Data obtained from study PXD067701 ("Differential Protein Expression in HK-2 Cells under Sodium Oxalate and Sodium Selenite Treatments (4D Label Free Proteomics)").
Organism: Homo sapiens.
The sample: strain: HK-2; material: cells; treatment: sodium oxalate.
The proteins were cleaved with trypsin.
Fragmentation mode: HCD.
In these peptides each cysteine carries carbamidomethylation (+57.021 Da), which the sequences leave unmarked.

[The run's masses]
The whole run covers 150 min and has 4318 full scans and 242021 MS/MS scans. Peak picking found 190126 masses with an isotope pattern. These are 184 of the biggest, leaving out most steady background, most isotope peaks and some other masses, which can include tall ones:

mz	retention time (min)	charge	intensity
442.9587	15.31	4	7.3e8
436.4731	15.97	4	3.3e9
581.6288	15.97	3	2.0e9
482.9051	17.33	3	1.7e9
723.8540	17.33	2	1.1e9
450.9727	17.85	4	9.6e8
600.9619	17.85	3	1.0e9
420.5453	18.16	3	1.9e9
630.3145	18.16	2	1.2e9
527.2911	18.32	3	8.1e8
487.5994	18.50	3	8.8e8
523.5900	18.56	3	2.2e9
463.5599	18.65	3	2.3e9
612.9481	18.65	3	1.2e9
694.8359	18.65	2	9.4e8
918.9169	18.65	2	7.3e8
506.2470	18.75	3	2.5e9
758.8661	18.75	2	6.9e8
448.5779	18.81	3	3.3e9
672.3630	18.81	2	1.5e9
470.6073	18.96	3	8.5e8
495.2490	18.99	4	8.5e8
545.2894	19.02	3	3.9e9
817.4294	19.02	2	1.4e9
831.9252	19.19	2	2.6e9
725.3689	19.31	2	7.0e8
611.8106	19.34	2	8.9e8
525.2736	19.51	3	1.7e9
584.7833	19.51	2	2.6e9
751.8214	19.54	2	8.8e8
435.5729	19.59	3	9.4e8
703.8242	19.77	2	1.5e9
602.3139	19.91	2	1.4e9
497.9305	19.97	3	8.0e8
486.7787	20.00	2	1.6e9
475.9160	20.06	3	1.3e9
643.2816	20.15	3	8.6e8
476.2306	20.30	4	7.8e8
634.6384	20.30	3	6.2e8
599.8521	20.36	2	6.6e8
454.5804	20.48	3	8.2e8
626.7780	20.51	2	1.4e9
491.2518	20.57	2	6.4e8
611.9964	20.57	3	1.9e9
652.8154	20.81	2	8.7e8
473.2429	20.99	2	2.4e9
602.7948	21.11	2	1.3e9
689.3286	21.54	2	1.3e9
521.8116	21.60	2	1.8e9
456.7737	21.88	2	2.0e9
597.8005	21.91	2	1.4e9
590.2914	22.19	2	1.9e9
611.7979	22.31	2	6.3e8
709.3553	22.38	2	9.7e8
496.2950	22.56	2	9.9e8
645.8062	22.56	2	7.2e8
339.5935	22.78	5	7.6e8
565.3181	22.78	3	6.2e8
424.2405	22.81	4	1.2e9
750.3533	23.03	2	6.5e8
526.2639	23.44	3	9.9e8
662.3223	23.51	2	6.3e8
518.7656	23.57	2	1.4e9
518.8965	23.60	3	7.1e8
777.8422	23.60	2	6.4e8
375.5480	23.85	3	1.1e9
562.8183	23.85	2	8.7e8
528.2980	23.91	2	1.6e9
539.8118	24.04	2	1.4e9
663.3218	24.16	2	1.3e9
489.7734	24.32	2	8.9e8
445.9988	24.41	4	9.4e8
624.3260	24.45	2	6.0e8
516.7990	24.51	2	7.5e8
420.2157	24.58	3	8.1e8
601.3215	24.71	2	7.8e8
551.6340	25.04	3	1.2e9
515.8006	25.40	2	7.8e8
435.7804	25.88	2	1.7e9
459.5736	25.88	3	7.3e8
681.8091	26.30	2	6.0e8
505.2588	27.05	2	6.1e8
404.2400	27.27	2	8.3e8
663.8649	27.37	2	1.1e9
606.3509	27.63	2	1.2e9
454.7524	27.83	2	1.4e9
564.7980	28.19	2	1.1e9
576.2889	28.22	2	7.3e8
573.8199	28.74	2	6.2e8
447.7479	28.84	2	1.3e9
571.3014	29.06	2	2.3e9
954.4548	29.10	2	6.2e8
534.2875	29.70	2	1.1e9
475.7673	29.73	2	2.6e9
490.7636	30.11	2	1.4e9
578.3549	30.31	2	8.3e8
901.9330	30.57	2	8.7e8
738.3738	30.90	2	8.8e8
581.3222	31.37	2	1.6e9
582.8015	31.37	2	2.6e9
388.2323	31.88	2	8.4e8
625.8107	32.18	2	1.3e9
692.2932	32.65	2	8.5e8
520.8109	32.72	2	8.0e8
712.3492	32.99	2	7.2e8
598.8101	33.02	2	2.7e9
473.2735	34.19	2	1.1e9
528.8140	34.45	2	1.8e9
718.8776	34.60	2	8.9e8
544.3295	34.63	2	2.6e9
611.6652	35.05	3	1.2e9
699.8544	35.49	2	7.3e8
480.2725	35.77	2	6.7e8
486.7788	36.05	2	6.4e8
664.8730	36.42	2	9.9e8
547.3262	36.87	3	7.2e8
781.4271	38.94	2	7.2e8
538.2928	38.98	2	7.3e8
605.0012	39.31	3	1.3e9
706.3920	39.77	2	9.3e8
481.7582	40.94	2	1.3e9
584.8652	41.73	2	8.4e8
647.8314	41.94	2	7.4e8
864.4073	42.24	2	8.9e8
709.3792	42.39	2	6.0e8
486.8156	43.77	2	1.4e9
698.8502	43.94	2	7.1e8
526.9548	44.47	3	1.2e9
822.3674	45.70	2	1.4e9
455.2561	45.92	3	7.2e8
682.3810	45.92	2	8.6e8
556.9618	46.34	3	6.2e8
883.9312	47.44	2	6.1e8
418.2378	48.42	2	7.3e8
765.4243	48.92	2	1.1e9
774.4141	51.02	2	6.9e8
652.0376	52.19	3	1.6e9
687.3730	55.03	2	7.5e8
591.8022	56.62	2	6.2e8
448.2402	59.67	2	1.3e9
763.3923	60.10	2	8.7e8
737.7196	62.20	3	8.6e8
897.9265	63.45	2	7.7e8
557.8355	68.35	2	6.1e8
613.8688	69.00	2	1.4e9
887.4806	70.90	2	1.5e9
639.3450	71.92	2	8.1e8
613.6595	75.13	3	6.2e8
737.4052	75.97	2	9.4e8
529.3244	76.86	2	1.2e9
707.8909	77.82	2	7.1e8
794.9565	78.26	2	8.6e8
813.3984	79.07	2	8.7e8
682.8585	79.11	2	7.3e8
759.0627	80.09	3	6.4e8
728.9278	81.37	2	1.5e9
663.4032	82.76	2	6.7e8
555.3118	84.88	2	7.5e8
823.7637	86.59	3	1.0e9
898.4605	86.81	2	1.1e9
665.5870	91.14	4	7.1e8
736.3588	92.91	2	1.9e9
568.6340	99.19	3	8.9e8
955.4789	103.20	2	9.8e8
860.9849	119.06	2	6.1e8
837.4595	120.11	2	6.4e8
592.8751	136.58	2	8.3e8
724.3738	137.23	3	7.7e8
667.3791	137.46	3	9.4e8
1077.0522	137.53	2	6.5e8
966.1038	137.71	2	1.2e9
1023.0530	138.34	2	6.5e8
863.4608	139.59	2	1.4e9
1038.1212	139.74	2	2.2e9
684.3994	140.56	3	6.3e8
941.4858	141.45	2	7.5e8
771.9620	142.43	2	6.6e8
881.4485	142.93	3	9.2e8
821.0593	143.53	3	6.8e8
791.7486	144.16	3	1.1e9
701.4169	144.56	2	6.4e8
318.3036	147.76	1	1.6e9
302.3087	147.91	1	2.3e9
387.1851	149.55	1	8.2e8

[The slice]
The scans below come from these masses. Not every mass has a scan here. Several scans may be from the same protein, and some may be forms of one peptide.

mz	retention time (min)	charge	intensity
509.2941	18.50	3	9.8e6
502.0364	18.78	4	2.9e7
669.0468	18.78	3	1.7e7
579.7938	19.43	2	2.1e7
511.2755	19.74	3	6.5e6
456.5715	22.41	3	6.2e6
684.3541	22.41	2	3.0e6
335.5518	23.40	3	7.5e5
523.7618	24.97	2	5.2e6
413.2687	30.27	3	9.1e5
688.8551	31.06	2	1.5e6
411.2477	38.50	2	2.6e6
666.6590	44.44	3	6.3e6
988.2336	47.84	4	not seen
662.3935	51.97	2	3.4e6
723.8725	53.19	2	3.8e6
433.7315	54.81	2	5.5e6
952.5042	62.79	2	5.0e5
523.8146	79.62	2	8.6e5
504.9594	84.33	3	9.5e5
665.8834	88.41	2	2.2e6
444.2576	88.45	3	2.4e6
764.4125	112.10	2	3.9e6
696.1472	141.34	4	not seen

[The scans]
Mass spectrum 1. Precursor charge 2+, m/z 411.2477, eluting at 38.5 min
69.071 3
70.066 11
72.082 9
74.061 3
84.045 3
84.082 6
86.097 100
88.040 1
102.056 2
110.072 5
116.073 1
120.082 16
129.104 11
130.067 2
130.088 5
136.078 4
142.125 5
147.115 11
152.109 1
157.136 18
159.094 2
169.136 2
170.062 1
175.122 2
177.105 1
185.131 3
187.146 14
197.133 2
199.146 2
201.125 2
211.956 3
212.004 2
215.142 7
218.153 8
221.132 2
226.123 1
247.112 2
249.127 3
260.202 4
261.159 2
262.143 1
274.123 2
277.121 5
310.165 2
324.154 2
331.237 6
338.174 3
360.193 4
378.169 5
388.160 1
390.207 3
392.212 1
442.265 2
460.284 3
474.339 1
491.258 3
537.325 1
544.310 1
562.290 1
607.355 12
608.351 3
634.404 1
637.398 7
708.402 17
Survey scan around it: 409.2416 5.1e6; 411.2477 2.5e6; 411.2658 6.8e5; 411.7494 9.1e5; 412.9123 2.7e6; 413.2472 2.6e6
First choice: ITFEALK, fairly confident
Source protein: Protein EFR3 homolog A (EFR3A, Q14156) (or a close relative)
Fragment ions: 74.061: imm. T; 84.045: imm. E-H2O; 84.082: imm. K-NH3; 86.097: imm. L/I; 102.056: imm. E; 120.082: imm. F; 129.104: y1-H2O; 130.088: y1-NH3; 147.115: y1; 157.136: internal-AL-CO; 185.131: internal-AL; 187.146: a2; 197.133: b2-H2O; 215.142: b2; 221.132: internal-TF-CO; 249.127: internal-TF; 260.202: y2; 277.121: internal-FE; 331.237: y3; 378.169: internal-TFE; 442.265: y4-H2O; 460.284: y4; 491.258: b4; 562.290: b5; 607.355: y5; 708.402: y6

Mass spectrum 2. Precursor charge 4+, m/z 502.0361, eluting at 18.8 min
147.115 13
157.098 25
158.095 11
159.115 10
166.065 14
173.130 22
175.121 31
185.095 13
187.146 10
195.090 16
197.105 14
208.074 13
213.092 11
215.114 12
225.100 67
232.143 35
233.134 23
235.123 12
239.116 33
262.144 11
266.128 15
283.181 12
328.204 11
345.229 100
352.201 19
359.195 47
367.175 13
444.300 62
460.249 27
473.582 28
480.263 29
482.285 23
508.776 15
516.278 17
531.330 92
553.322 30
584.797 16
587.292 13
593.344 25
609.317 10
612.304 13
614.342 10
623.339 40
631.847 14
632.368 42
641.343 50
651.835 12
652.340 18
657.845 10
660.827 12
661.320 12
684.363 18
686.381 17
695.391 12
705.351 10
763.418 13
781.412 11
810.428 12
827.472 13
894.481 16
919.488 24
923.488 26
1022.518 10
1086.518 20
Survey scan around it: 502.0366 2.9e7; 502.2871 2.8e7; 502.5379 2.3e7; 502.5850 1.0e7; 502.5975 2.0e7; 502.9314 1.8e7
First choice: ITHQIVDRPGQQTSVIGR, confident
Source protein: Pescadillo homolog (PES1, O00541)
Fragment ions: 158.095: y1-NH3; 175.121: y1; 187.146: a2; 215.114: y2-NH3; 232.143: y2; 328.204: y3-NH3; 345.229: y3; 352.201: b3; 367.175: internal-THQ; 444.300: y4; 480.263: b4; 482.285: b8++; 531.330: y5; 593.344: b5; 614.342: b11-H2O++; 623.339: b11++; 632.368: y6; 763.418: y14++; 781.412: b14++; 827.472: y15++

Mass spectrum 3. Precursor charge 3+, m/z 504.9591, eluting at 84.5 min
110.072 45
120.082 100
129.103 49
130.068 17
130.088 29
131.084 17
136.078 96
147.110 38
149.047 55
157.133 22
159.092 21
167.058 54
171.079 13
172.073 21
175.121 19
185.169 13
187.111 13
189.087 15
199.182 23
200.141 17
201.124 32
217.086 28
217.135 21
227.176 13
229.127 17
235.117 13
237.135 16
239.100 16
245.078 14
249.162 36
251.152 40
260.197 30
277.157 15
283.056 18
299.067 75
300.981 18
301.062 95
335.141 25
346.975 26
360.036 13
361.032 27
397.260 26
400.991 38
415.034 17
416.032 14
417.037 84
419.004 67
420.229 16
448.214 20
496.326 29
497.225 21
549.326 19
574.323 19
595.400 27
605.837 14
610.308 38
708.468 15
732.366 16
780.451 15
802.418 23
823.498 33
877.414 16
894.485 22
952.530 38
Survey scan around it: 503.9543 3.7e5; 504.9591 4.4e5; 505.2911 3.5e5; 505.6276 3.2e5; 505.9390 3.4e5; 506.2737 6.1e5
First choice: IYGNIEDLVVHIK, confident
Source protein: Alkyldihydroxyacetonephosphate synthase, peroxisomal (AGPS, O00116)
Fragment ions: 110.072: imm. H; 129.103: y1-H2O; 130.088: y1-NH3; 136.078: imm. Y; 147.110: y1; 249.162: a2; 260.197: y2; 277.157: b2; 397.260: y3; 448.214: b4; 496.326: y4; 595.400: y5; 708.468: y6; 823.498: y7; 952.530: y8

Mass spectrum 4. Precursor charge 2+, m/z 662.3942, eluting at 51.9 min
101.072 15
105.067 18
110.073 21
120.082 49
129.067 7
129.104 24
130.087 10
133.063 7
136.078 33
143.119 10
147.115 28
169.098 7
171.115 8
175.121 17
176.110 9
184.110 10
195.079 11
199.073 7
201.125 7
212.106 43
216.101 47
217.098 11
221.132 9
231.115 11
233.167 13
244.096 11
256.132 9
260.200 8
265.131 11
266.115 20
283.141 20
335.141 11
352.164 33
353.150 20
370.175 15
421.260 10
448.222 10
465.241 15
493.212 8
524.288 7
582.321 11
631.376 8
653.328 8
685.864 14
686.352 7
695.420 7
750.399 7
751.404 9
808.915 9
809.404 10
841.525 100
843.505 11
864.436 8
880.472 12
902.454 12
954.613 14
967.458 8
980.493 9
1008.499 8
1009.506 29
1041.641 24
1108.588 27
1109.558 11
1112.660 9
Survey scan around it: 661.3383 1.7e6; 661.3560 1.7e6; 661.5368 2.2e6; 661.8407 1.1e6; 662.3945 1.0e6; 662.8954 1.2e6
First choice: NPASLPLTQAALK, confident
Source protein: Treacle protein (TCOF1, Q13428)
Fragment ions: 101.072: imm. Q; 129.104: y1-H2O; 130.087: y1-NH3; 147.115: y1; 169.098: internal-PA; 184.110: a2; 195.079: b2-NH3; 201.125: internal-SL; 212.106: b2; 256.132: internal-PAS; 260.200: y2; 265.131: b3-H2O; 266.115: b3-NH3; 283.141: b3; 352.164: b4-H2O; 353.150: b4-NH3; 370.175: b4; 421.260: y8++; 465.241: b5-H2O; 631.376: y6; 841.525: y8; 954.613: y9; 1041.641: y10; 1112.660: y11

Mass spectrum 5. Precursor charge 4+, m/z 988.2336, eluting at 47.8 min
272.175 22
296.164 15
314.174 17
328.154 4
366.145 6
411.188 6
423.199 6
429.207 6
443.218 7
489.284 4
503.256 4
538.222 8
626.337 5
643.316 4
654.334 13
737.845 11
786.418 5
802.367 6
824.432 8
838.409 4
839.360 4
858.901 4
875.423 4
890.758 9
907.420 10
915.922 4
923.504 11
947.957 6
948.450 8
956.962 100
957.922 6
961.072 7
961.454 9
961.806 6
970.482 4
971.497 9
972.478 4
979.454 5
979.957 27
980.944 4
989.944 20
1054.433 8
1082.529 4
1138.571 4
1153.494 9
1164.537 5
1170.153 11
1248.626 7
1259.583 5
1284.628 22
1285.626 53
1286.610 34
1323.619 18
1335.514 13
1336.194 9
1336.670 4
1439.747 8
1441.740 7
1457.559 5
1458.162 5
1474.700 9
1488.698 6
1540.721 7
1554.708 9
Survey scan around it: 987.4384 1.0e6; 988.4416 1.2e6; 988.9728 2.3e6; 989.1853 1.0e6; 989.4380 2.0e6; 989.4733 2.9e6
First choice: none found

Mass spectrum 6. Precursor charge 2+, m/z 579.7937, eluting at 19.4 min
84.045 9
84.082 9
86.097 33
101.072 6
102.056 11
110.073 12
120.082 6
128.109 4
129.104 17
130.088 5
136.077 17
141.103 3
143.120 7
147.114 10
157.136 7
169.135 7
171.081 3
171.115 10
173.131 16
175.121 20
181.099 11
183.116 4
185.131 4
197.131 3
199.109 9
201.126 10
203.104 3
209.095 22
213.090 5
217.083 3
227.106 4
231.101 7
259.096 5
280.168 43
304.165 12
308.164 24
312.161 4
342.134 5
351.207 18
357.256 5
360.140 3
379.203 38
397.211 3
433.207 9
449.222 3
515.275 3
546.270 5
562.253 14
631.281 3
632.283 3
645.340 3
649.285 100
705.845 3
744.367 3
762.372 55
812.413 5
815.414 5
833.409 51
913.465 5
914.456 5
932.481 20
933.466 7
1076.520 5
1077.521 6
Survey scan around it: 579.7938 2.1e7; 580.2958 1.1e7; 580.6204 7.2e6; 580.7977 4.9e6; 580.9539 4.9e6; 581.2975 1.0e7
First choice: EPVALSEEER, confident
Source protein: Splicing factor 3B subunit 2 (SF3B2, Q13435)
Fragment ions: 84.045: imm. E-H2O; 86.097: imm. L/I; 102.056: a1; 143.120: internal-VA-CO; 157.136: internal-AL-CO; 169.135: internal-PV-CO; 171.115: internal-VA; 173.131: internal-LS-CO; 175.121: y1; 183.116: internal-LS-H2O; 185.131: internal-AL; 197.131: internal-PV; 199.109: a2; 201.126: internal-LS; 209.095: b2-H2O; 217.083: internal-SE; 227.106: b2; 231.101: internal-EE-CO; 259.096: internal-EE; 304.165: y2; 308.164: b3-H2O; 379.203: b4-H2O; 397.211: b4; 433.207: y3; 515.275: y9++; 562.253: y4; 631.281: y5-H2O; 649.285: y5; 744.367: y6-H2O; 762.372: y6; 833.409: y7; 932.481: y8

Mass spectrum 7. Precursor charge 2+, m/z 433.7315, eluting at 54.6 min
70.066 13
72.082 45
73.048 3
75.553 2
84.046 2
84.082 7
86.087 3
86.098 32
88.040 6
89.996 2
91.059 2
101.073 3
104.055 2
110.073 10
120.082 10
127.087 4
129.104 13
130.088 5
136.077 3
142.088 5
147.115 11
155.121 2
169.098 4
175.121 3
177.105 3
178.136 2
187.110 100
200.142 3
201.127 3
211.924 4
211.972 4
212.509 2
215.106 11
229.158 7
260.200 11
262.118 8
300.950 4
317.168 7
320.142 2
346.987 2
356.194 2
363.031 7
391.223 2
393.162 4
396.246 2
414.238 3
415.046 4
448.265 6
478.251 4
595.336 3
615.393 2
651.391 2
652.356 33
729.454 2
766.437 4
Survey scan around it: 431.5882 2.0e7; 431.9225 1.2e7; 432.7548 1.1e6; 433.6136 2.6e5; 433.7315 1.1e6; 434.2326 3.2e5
First choice: DVGFGMLK, confident
Source protein: Alkyldihydroxyacetonephosphate synthase, peroxisomal (AGPS, O00116)
Fragment ions: 72.082: imm. V; 84.082: imm. K-NH3; 86.098: imm. L/I; 88.040: a1; 104.055: imm. M; 120.082: imm. F; 129.104: y1-H2O; 130.088: y1-NH3; 147.115: y1; 187.110: a2; 215.106: b2; 260.200: y2; 393.162: internal-GFGM; 448.265: y4; 595.336: y5; 652.356: y6

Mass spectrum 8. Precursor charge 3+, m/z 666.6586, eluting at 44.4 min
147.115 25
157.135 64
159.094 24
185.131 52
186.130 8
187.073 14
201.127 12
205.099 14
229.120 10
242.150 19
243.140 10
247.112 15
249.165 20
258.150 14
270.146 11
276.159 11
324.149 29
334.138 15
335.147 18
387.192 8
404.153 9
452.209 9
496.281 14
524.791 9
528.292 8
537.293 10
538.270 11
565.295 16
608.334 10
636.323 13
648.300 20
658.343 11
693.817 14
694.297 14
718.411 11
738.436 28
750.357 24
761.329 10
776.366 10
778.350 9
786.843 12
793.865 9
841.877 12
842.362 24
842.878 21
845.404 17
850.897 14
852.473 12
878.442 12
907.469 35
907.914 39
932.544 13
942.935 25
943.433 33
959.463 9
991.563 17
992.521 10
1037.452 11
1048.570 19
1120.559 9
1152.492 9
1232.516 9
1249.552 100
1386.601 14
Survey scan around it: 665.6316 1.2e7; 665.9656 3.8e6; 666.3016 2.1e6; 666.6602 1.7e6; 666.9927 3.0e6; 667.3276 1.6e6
First choice: LALQWHPDNFQNEEEK, confident
Source protein: DnaJ homolog subfamily C member 3 (DNAJC3, Q13217)
Fragment ions: 147.115: y1; 157.135: a2; 159.094: imm. W; 185.131: b2; 258.150: y2-H2O; 276.159: y2; 387.192: y3-H2O; 452.209: internal-QWH; 538.270: b9++; 565.295: internal-LQWH; 648.300: y5; 693.817: y11++; 786.843: y12++; 841.877: y13-H2O++; 842.362: y13-NH3++; 942.935: y15++; 943.433: y15++ isotope; 1037.452: y8; 1152.492: y9; 1232.516: y10-NH3; 1249.552: y10; 1386.601: y11

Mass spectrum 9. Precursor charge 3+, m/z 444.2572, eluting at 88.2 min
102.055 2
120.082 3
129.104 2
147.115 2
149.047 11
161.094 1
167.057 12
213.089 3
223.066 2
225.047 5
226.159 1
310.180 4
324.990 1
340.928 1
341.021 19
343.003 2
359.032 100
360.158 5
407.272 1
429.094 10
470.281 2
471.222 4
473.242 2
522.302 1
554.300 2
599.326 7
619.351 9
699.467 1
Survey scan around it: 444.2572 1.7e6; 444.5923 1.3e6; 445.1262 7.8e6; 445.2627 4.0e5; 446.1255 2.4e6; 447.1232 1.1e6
First choice: KPPFELPDFIK, fairly confident
Source protein: Splicing factor 3B subunit 2 (SF3B2, Q13435)
Fragment ions: 102.055: imm. E; 120.082: imm. F; 129.104: y1-H2O; 147.115: y1; 226.159: b2; 310.180: y5++; 407.272: y3; 470.281: b4; 522.302: y4; 599.326: b5; 619.351: y5

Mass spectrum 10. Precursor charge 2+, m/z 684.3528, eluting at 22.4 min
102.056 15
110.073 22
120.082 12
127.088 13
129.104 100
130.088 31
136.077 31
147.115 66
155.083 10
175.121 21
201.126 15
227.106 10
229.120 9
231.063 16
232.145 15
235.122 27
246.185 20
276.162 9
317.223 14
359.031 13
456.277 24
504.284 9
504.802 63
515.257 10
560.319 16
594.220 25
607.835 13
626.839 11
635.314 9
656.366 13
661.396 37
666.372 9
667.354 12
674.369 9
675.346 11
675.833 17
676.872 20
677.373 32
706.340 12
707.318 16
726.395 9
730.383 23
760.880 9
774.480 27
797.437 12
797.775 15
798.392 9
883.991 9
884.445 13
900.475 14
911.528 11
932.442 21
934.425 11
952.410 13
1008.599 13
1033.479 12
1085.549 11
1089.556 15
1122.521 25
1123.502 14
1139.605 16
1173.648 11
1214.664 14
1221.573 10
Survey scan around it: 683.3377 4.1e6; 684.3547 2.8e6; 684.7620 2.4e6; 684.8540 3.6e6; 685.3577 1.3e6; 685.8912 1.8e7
First choice: DDEPHISASVAVK, confident
Source protein: Zinc finger protein 638 (ZNF638, Q14966)
Fragment ions: 102.056: imm. E; 110.073: imm. H; 129.104: y1-H2O; 130.088: y1-NH3; 147.115: y1; 201.126: internal-IS; 227.106: internal-EP; 231.063: b2; 235.122: internal-PH; 246.185: y2; 317.223: y3; 456.277: y9++; 504.802: y10++; 560.319: y11-H2O++; 594.220: b5; 626.839: y12++; 661.396: y7; 675.346: parent-H2O++; 675.833: parent-NH3++; 707.318: b6; 774.480: y8; 952.410: b9; 1008.599: y10; 1033.479: b10-H2O; 1122.521: b11

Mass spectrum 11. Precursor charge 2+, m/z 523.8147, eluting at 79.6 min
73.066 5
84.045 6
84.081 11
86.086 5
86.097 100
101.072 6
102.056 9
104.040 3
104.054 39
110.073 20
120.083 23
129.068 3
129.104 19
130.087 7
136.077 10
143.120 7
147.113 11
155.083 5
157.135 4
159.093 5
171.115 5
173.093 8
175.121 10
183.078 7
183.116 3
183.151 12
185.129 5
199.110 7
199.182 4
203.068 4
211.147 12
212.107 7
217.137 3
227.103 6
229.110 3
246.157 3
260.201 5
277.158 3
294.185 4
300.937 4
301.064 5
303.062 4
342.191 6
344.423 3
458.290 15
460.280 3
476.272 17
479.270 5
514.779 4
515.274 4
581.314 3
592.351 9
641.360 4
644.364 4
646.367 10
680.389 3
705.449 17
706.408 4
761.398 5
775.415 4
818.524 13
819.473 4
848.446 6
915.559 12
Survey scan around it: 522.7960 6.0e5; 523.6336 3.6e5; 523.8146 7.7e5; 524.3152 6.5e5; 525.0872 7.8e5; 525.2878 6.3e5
First choice: MPLIIQGFK, confident
Source protein: Selenide, water dikinase 1 (SEPHS1, P49903)
Fragment ions: 84.045: imm. Q-NH3; 84.081: imm. K-NH3; 86.097: imm. L/I; 101.072: imm. Q; 104.054: imm. M; 120.083: imm. F; 129.104: y1-H2O; 130.087: y1-NH3; 147.113: y1; 183.151: internal-PL-CO; 211.147: internal-PL; 277.158: y2-NH3; 294.185: y2; 342.191: b3; 458.290: y8++; 479.270: y4; 592.351: y5; 705.449: y6; 818.524: y7; 915.559: y8

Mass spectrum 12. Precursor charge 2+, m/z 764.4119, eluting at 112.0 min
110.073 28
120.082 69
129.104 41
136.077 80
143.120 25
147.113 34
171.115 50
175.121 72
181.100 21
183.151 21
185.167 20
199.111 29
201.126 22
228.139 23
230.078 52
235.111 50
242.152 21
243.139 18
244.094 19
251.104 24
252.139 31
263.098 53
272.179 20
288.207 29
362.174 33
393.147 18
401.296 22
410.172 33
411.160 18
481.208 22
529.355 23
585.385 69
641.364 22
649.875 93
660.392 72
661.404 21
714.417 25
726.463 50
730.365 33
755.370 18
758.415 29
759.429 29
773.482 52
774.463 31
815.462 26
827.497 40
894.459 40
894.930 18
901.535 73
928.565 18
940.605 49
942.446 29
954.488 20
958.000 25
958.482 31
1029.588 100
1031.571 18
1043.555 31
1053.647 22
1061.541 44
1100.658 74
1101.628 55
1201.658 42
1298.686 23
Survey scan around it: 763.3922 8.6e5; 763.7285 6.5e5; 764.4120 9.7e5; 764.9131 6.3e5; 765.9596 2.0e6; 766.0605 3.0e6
First choice: DNPTAQQIMQLLR, confident
Source protein: Golgin subfamily A member 2 (GOLGA2, Q08379)
Fragment ions: 175.121: y1; 230.078: b2; 288.207: y2; 401.296: y3; 410.172: b4-H2O; 411.160: b4-NH3; 481.208: b5-H2O; 529.355: y4; 641.364: y11-NH3++; 649.875: y11++; 660.392: y5; 773.482: y6; 901.535: y7; 1029.588: y8; 1201.658: y10

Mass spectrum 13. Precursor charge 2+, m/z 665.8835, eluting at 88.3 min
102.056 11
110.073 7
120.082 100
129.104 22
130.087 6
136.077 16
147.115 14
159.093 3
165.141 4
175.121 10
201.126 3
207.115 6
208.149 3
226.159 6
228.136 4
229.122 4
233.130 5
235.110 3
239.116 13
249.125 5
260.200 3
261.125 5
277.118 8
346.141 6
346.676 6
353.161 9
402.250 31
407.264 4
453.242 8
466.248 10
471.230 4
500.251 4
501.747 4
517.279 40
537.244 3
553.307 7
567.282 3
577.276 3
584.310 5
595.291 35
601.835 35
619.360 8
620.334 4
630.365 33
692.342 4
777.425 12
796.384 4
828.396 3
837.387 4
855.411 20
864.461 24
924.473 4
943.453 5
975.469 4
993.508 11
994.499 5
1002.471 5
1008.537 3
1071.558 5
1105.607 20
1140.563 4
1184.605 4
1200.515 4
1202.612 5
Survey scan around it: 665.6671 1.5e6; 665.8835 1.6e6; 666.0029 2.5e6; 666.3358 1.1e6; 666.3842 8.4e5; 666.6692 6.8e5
The same neutral mass as scan 9, in a different charge state and at about the same time. The peaks in common include that scan's b2, y1, y3 and y5.
First choice: KPPFELPDFIK, confident
Source protein: Splicing factor 3B subunit 2 (SF3B2, Q13435)
Fragment ions: 102.056: imm. E; 120.082: imm. F; 129.104: y1-H2O; 130.087: y1-NH3; 147.115: y1; 208.149: b2-H2O; 226.159: b2; 260.200: y2; 407.264: y3; 471.230: internal-PPFE; 553.307: y9++; 584.310: b10-NH3++; 601.835: y10++; 619.360: y5; 1008.537: y8; 1071.558: b9; 1105.607: y9

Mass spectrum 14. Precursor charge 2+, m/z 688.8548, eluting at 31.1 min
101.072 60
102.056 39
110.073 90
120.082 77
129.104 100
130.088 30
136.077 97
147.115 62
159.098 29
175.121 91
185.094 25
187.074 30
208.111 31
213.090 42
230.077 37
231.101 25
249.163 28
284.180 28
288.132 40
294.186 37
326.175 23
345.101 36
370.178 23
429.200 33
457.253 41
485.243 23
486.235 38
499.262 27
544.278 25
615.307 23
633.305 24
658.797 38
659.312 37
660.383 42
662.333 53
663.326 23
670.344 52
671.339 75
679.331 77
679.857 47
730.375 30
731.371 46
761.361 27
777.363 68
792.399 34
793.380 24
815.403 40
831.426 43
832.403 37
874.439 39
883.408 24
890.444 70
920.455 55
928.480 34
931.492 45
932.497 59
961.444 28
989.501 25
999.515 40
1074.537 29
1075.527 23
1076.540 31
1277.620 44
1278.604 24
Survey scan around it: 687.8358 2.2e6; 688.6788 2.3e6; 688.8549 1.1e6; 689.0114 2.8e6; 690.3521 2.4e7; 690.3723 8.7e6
First choice: VSSNVIDYGHASK, confident
Source protein: Zinc finger protein 638 (ZNF638, Q14966)
Fragment ions: 110.073: imm. H; 129.104: y1-H2O; 130.088: y1-NH3; 136.077: imm. Y; 147.115: y1; 370.178: b4-H2O; 499.262: y5; 662.333: y6; 679.857: parent-H2O++; 777.363: y7; 890.444: y8; 989.501: y9; 1277.620: y12

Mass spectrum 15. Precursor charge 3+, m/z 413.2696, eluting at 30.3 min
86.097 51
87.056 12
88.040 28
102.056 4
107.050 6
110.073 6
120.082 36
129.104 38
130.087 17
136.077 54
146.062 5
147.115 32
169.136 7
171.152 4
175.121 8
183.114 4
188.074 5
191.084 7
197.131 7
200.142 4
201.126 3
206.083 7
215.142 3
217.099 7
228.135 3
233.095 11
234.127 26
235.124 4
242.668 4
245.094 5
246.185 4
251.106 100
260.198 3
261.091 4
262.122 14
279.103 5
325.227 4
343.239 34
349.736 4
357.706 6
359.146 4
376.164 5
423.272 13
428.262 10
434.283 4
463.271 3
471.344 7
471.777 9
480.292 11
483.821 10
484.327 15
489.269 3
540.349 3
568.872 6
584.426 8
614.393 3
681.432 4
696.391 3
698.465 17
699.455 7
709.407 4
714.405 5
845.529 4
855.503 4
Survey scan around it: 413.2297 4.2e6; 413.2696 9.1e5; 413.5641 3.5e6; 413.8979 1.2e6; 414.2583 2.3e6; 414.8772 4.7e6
First choice: TGIVLNRPVLR, leaning
Source protein: Splicing factor 3B subunit 2 (SF3B2, Q13435), if the peptide is right
Fragment ions: 86.097: imm. L/I; 87.056: imm. N; 175.121: y1; 242.668: y4++; 434.283: y7++; 483.821: y8++; 484.327: y4; 568.872: y10++

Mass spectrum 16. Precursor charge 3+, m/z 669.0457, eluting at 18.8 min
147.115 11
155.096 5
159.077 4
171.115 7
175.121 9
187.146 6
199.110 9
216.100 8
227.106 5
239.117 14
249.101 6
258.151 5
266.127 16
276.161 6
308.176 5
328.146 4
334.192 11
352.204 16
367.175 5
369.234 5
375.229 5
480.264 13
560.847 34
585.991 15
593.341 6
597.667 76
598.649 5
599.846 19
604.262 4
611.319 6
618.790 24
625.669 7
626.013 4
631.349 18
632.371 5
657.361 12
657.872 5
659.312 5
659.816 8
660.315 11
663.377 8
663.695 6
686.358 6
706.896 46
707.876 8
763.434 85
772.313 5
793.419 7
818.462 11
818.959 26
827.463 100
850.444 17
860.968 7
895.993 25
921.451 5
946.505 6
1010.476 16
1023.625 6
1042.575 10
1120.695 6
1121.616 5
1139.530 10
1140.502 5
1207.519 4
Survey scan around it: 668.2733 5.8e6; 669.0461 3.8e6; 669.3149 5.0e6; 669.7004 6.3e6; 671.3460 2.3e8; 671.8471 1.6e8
The same neutral mass as scan 2, at another charge and at about the same time. Shared peaks include scan 2's b3, b4, b5, y1, y6, y14++ and y15++.
First choice: ITHQIVDRPGQQTSVIGR, confident
Source protein: Pescadillo homolog (PES1, O00541)
Fragment ions: 171.115: internal-IG; 175.121: y1; 187.146: a2; 239.117: internal-TH; 266.127: internal-HQ; 308.176: y6-NH3++; 334.192: b3-H2O; 352.204: b3; 367.175: internal-THQ; 480.264: b4; 593.341: b5; 597.667: y16+++; 599.846: y11++; 631.349: y17+++; 632.371: y6; 657.361: y12++; 663.377: parent-NH3+++; 706.896: y13++; 763.434: y14++; 818.462: y15-H2O++; 818.959: y15-NH3++; 827.463: y15++; 895.993: y16++; 946.505: y17++; 1042.575: y10

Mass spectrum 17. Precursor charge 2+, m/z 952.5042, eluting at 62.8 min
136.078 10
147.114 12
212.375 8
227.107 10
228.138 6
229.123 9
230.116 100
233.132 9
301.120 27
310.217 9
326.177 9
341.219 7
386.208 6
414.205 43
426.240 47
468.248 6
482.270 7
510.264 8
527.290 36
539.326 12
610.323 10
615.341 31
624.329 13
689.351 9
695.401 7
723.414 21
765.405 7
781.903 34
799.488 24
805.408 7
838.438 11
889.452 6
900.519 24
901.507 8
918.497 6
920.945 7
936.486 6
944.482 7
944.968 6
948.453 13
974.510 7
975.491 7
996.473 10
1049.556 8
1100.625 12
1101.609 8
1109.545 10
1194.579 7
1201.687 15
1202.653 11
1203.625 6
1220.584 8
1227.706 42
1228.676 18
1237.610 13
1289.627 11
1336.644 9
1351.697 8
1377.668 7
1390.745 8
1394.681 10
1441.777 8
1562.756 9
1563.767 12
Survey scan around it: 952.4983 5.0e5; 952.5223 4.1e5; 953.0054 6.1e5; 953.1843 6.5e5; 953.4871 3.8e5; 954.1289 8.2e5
First choice: IDLPEVQIEHDPELEK, fairly confident
Source protein: Zinc finger protein 638 (ZNF638, Q14966)
Fragment ions: 147.114: y1; 229.123: b2; 615.341: y5; 781.903: y13++; 838.438: y14++; 996.473: y8; 1109.545: y9; 1220.584: y10-NH3; 1237.610: y10; 1289.627: b11; 1562.756: y13; 1563.767: y13 isotope

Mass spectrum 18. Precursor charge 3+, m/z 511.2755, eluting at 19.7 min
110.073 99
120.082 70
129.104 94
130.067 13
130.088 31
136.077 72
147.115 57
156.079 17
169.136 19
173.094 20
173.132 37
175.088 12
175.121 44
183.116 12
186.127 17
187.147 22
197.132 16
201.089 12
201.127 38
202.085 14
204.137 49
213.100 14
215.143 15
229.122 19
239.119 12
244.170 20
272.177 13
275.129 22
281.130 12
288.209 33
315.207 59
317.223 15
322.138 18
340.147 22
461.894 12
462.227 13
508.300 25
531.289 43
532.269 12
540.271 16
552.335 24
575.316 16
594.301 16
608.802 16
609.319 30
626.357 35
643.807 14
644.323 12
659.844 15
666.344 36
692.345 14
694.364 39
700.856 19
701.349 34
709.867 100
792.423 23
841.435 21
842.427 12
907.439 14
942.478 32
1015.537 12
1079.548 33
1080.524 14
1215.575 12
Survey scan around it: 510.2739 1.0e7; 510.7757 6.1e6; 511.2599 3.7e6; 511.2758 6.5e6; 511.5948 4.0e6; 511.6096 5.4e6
First choice: ISNSDGTRPVGMLGK, fairly confident
Source protein: Pre-mRNA-splicing factor RBM22 (RBM22, Q9NW64)
Fragment ions: 129.104: y1-H2O; 130.088: y1-NH3; 147.115: y1; 173.132: a2; 183.116: b2-H2O; 186.127: y2-H2O; 201.127: b2; 204.137: y2; 317.223: y3; 508.300: y10++; 609.319: y12++; 666.344: y13++; 700.856: y14-H2O++; 701.349: y14-NH3++; 709.867: y14++; 1215.575: b12

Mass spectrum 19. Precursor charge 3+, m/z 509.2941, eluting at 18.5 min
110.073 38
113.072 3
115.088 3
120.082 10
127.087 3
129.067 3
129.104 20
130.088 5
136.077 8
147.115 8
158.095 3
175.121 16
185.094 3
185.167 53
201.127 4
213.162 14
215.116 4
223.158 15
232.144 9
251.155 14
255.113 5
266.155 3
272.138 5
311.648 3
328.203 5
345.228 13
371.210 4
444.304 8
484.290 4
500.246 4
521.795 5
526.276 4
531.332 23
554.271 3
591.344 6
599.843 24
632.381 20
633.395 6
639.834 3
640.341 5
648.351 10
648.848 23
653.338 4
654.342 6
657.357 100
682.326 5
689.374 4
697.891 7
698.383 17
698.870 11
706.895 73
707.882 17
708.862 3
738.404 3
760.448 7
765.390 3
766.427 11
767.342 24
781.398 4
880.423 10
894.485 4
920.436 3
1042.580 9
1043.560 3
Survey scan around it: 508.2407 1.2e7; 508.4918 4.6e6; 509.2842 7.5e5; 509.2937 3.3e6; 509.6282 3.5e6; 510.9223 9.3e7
Compared with scan 16, the neutral mass is about 479.25 Da lighter. Recurring here: that scan's y1, y6, y10, y11++, y12++ and y13++.
First choice: IVDRPGQQTSVIGR, confident
Source protein: Pescadillo homolog (PES1, O00541)
Fragment ions: 158.095: y1-NH3; 175.121: y1; 185.167: a2; 213.162: b2; 215.116: y2-NH3; 232.144: y2; 272.138: internal-DR; 328.203: y3-NH3; 345.228: y3; 371.210: internal-VDR; 444.304: y4; 484.290: b4; 521.795: y10++; 531.332: y5; 599.843: y11++; 632.381: y6; 648.351: y12-H2O++; 648.848: y12-NH3++; 657.357: y12++; 697.891: y13-H2O++; 698.383: y13-NH3++; 706.895: y13++; 760.448: y7; 766.427: b7; 894.485: b8; 1042.580: y10

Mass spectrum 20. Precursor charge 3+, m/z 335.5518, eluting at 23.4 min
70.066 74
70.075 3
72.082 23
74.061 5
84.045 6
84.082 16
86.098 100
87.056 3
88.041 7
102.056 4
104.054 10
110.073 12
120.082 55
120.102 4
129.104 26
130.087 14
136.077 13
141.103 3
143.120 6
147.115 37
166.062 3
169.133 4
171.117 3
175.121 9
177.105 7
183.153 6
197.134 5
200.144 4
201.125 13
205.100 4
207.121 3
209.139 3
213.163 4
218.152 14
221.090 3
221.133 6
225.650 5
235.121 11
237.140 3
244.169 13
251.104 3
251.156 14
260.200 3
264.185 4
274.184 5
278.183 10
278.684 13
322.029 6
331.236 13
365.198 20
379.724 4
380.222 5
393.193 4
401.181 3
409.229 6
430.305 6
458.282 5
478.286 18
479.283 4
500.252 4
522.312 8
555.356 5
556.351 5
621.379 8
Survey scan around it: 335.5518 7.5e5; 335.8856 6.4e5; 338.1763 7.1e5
First choice: IHNLPVLAK, confident
Source protein: Selenide, water dikinase 1 (SEPHS1, P49903)
Fragment ions: 70.066: imm. P; 72.082: imm. V; 74.061: y1++; 84.082: imm. K-NH3; 86.098: imm. L/I; 87.056: imm. N; 110.073: imm. H; 129.104: y1-H2O; 130.087: y1-NH3; 147.115: y1; 200.144: y2-H2O; 201.125: y2-NH3; 213.163: internal-VL; 218.152: y2; 251.156: b2; 264.185: y5++; 331.236: y3; 365.198: b3; 430.305: y4; 478.286: b4

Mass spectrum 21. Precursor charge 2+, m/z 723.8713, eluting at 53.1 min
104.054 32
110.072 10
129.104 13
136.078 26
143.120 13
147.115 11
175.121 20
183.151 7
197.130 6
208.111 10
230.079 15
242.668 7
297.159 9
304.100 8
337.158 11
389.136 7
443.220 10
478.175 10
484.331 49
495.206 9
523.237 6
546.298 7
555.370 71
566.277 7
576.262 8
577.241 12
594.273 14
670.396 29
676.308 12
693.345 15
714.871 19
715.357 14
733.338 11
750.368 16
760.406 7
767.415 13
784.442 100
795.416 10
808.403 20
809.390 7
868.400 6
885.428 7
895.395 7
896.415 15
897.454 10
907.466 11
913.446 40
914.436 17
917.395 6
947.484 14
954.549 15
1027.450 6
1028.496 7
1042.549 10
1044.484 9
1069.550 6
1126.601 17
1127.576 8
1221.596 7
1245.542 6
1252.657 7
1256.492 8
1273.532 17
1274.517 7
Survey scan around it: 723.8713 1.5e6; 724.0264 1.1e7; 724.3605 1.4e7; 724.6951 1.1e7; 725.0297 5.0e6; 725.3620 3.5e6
First choice: QPQWVFDSVNAR, leaning
Source protein: Pescadillo homolog (PES1, O00541), if the peptide is right
Fragment ions: 175.121: y1; 208.111: b2-H2O; 523.237: b4-NH3; 546.298: y5; 715.357: parent-NH3++; 808.403: y7; 907.466: y8; 1221.596: y10

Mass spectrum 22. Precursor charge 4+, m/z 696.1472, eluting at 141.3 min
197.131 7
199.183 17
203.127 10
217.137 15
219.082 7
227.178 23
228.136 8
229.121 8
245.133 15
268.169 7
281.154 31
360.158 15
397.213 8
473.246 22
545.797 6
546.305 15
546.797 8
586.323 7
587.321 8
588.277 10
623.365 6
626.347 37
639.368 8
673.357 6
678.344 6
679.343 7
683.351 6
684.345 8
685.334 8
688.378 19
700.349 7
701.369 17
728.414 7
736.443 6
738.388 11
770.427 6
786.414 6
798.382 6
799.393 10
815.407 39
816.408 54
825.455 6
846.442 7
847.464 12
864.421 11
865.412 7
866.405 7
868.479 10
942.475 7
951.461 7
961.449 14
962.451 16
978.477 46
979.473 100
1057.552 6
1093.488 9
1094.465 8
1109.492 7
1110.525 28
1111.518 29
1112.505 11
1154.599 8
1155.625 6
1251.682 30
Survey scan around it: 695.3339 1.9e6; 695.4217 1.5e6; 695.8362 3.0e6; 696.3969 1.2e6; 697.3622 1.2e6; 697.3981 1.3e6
First choice: LLLPVAEYFSGVQLPPHLSPFVTEK, tentative
Source protein: Pescadillo homolog (PES1, O00541), if the peptide is right
Fragment ions: 199.183: a2; 227.178: b2; 626.347: y11++; 738.388: y13-NH3++; 868.479: y16++; 1057.552: y9; 1154.599: y10; 1251.682: y11

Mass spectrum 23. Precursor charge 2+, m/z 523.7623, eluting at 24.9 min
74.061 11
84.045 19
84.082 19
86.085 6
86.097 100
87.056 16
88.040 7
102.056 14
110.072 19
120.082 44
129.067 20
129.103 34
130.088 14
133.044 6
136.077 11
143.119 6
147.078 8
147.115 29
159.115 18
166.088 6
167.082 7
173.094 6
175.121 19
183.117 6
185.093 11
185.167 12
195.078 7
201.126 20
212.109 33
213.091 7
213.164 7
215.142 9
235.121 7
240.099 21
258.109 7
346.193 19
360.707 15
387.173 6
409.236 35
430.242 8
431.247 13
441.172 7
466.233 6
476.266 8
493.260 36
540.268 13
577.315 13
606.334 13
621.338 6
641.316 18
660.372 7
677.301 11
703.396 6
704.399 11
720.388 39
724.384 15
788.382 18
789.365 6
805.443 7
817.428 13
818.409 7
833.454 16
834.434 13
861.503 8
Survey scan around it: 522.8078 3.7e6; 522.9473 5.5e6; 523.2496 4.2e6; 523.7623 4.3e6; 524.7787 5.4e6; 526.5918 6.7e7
First choice: DPNNIFGNR, confident
Source protein: Alkyldihydroxyacetonephosphate synthase, peroxisomal (AGPS, O00116)
Fragment ions: 86.097: imm. L/I; 87.056: imm. N; 88.040: a1; 120.082: imm. F; 175.121: y1; 185.093: a2; 195.078: b2-H2O; 213.091: b2; 346.193: y3; 441.172: b4; 466.233: y8++; 493.260: y4; 606.334: y5; 720.388: y6; 834.434: y7

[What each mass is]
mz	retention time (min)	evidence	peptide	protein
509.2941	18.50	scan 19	IVDRPGQQTSVIGR	PES1
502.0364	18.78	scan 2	ITHQIVDRPGQQTSVIGR	PES1
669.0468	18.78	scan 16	ITHQIVDRPGQQTSVIGR	PES1
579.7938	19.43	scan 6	EPVALSEEER	SF3B2
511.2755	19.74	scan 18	ISNSDGTRPVGMLGK	RBM22
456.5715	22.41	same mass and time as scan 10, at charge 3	DDEPHISASVAVK	ZNF638
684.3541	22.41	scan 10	DDEPHISASVAVK	ZNF638
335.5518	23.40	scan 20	IHNLPVLAK	SEPHS1
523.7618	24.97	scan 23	DPNNIFGNR	AGPS
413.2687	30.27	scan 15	TGIVLNRPVLR (uncertain)	SF3B2, if the peptide is right
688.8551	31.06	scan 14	VSSNVIDYGHASK	ZNF638
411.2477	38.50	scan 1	ITFEALK	EFR3A (or a close relative)
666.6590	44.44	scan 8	LALQWHPDNFQNEEEK	DNAJC3
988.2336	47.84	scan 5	not assigned	-
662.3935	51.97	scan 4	NPASLPLTQAALK	TCOF1
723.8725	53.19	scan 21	QPQWVFDSVNAR (uncertain)	PES1, if the peptide is right
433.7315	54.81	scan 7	DVGFGMLK	AGPS
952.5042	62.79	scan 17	IDLPEVQIEHDPELEK	ZNF638
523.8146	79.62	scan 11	MPLIIQGFK	SEPHS1
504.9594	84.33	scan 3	IYGNIEDLVVHIK	AGPS
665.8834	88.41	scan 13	KPPFELPDFIK	SF3B2
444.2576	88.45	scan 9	KPPFELPDFIK	SF3B2
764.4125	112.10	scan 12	DNPTAQQIMQLLR	GOLGA2
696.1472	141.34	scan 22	LLLPVAEYFSGVQLPPHLSPFVTEK (uncertain)	PES1, if the peptide is right

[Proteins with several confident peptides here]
- Scans 2, 16 and 19: 2 peptides of Pescadillo homolog (PES1, O00541). These scans cover residues 373-390 of its 588 residues. Scans 21 and 22 may belong here too.
- Scans 3, 7 and 23: 3 peptides of Alkyldihydroxyacetonephosphate synthase, peroxisomal (AGPS, O00116). These scans cover residues 325-337, 633-640 and 647-655 of its 658 residues.
- Scans 6, 9 and 13: 2 peptides of Splicing factor 3B subunit 2 (SF3B2, Q13435). These scans cover residues 137-146 and 519-529 of its 895 residues. Scan 15 may belong here too.
- Scans 10, 14 and 17: 3 peptides of Zinc finger protein 638 (ZNF638, Q14966). These scans cover residues 105-117, 204-216 and 1083-1098 of its 1978 residues.
- Scans 11 and 20: 2 peptides of Selenide, water dikinase 1 (SEPHS1, P49903). These scans cover residues 141-149 and 290-298 of its 392 residues.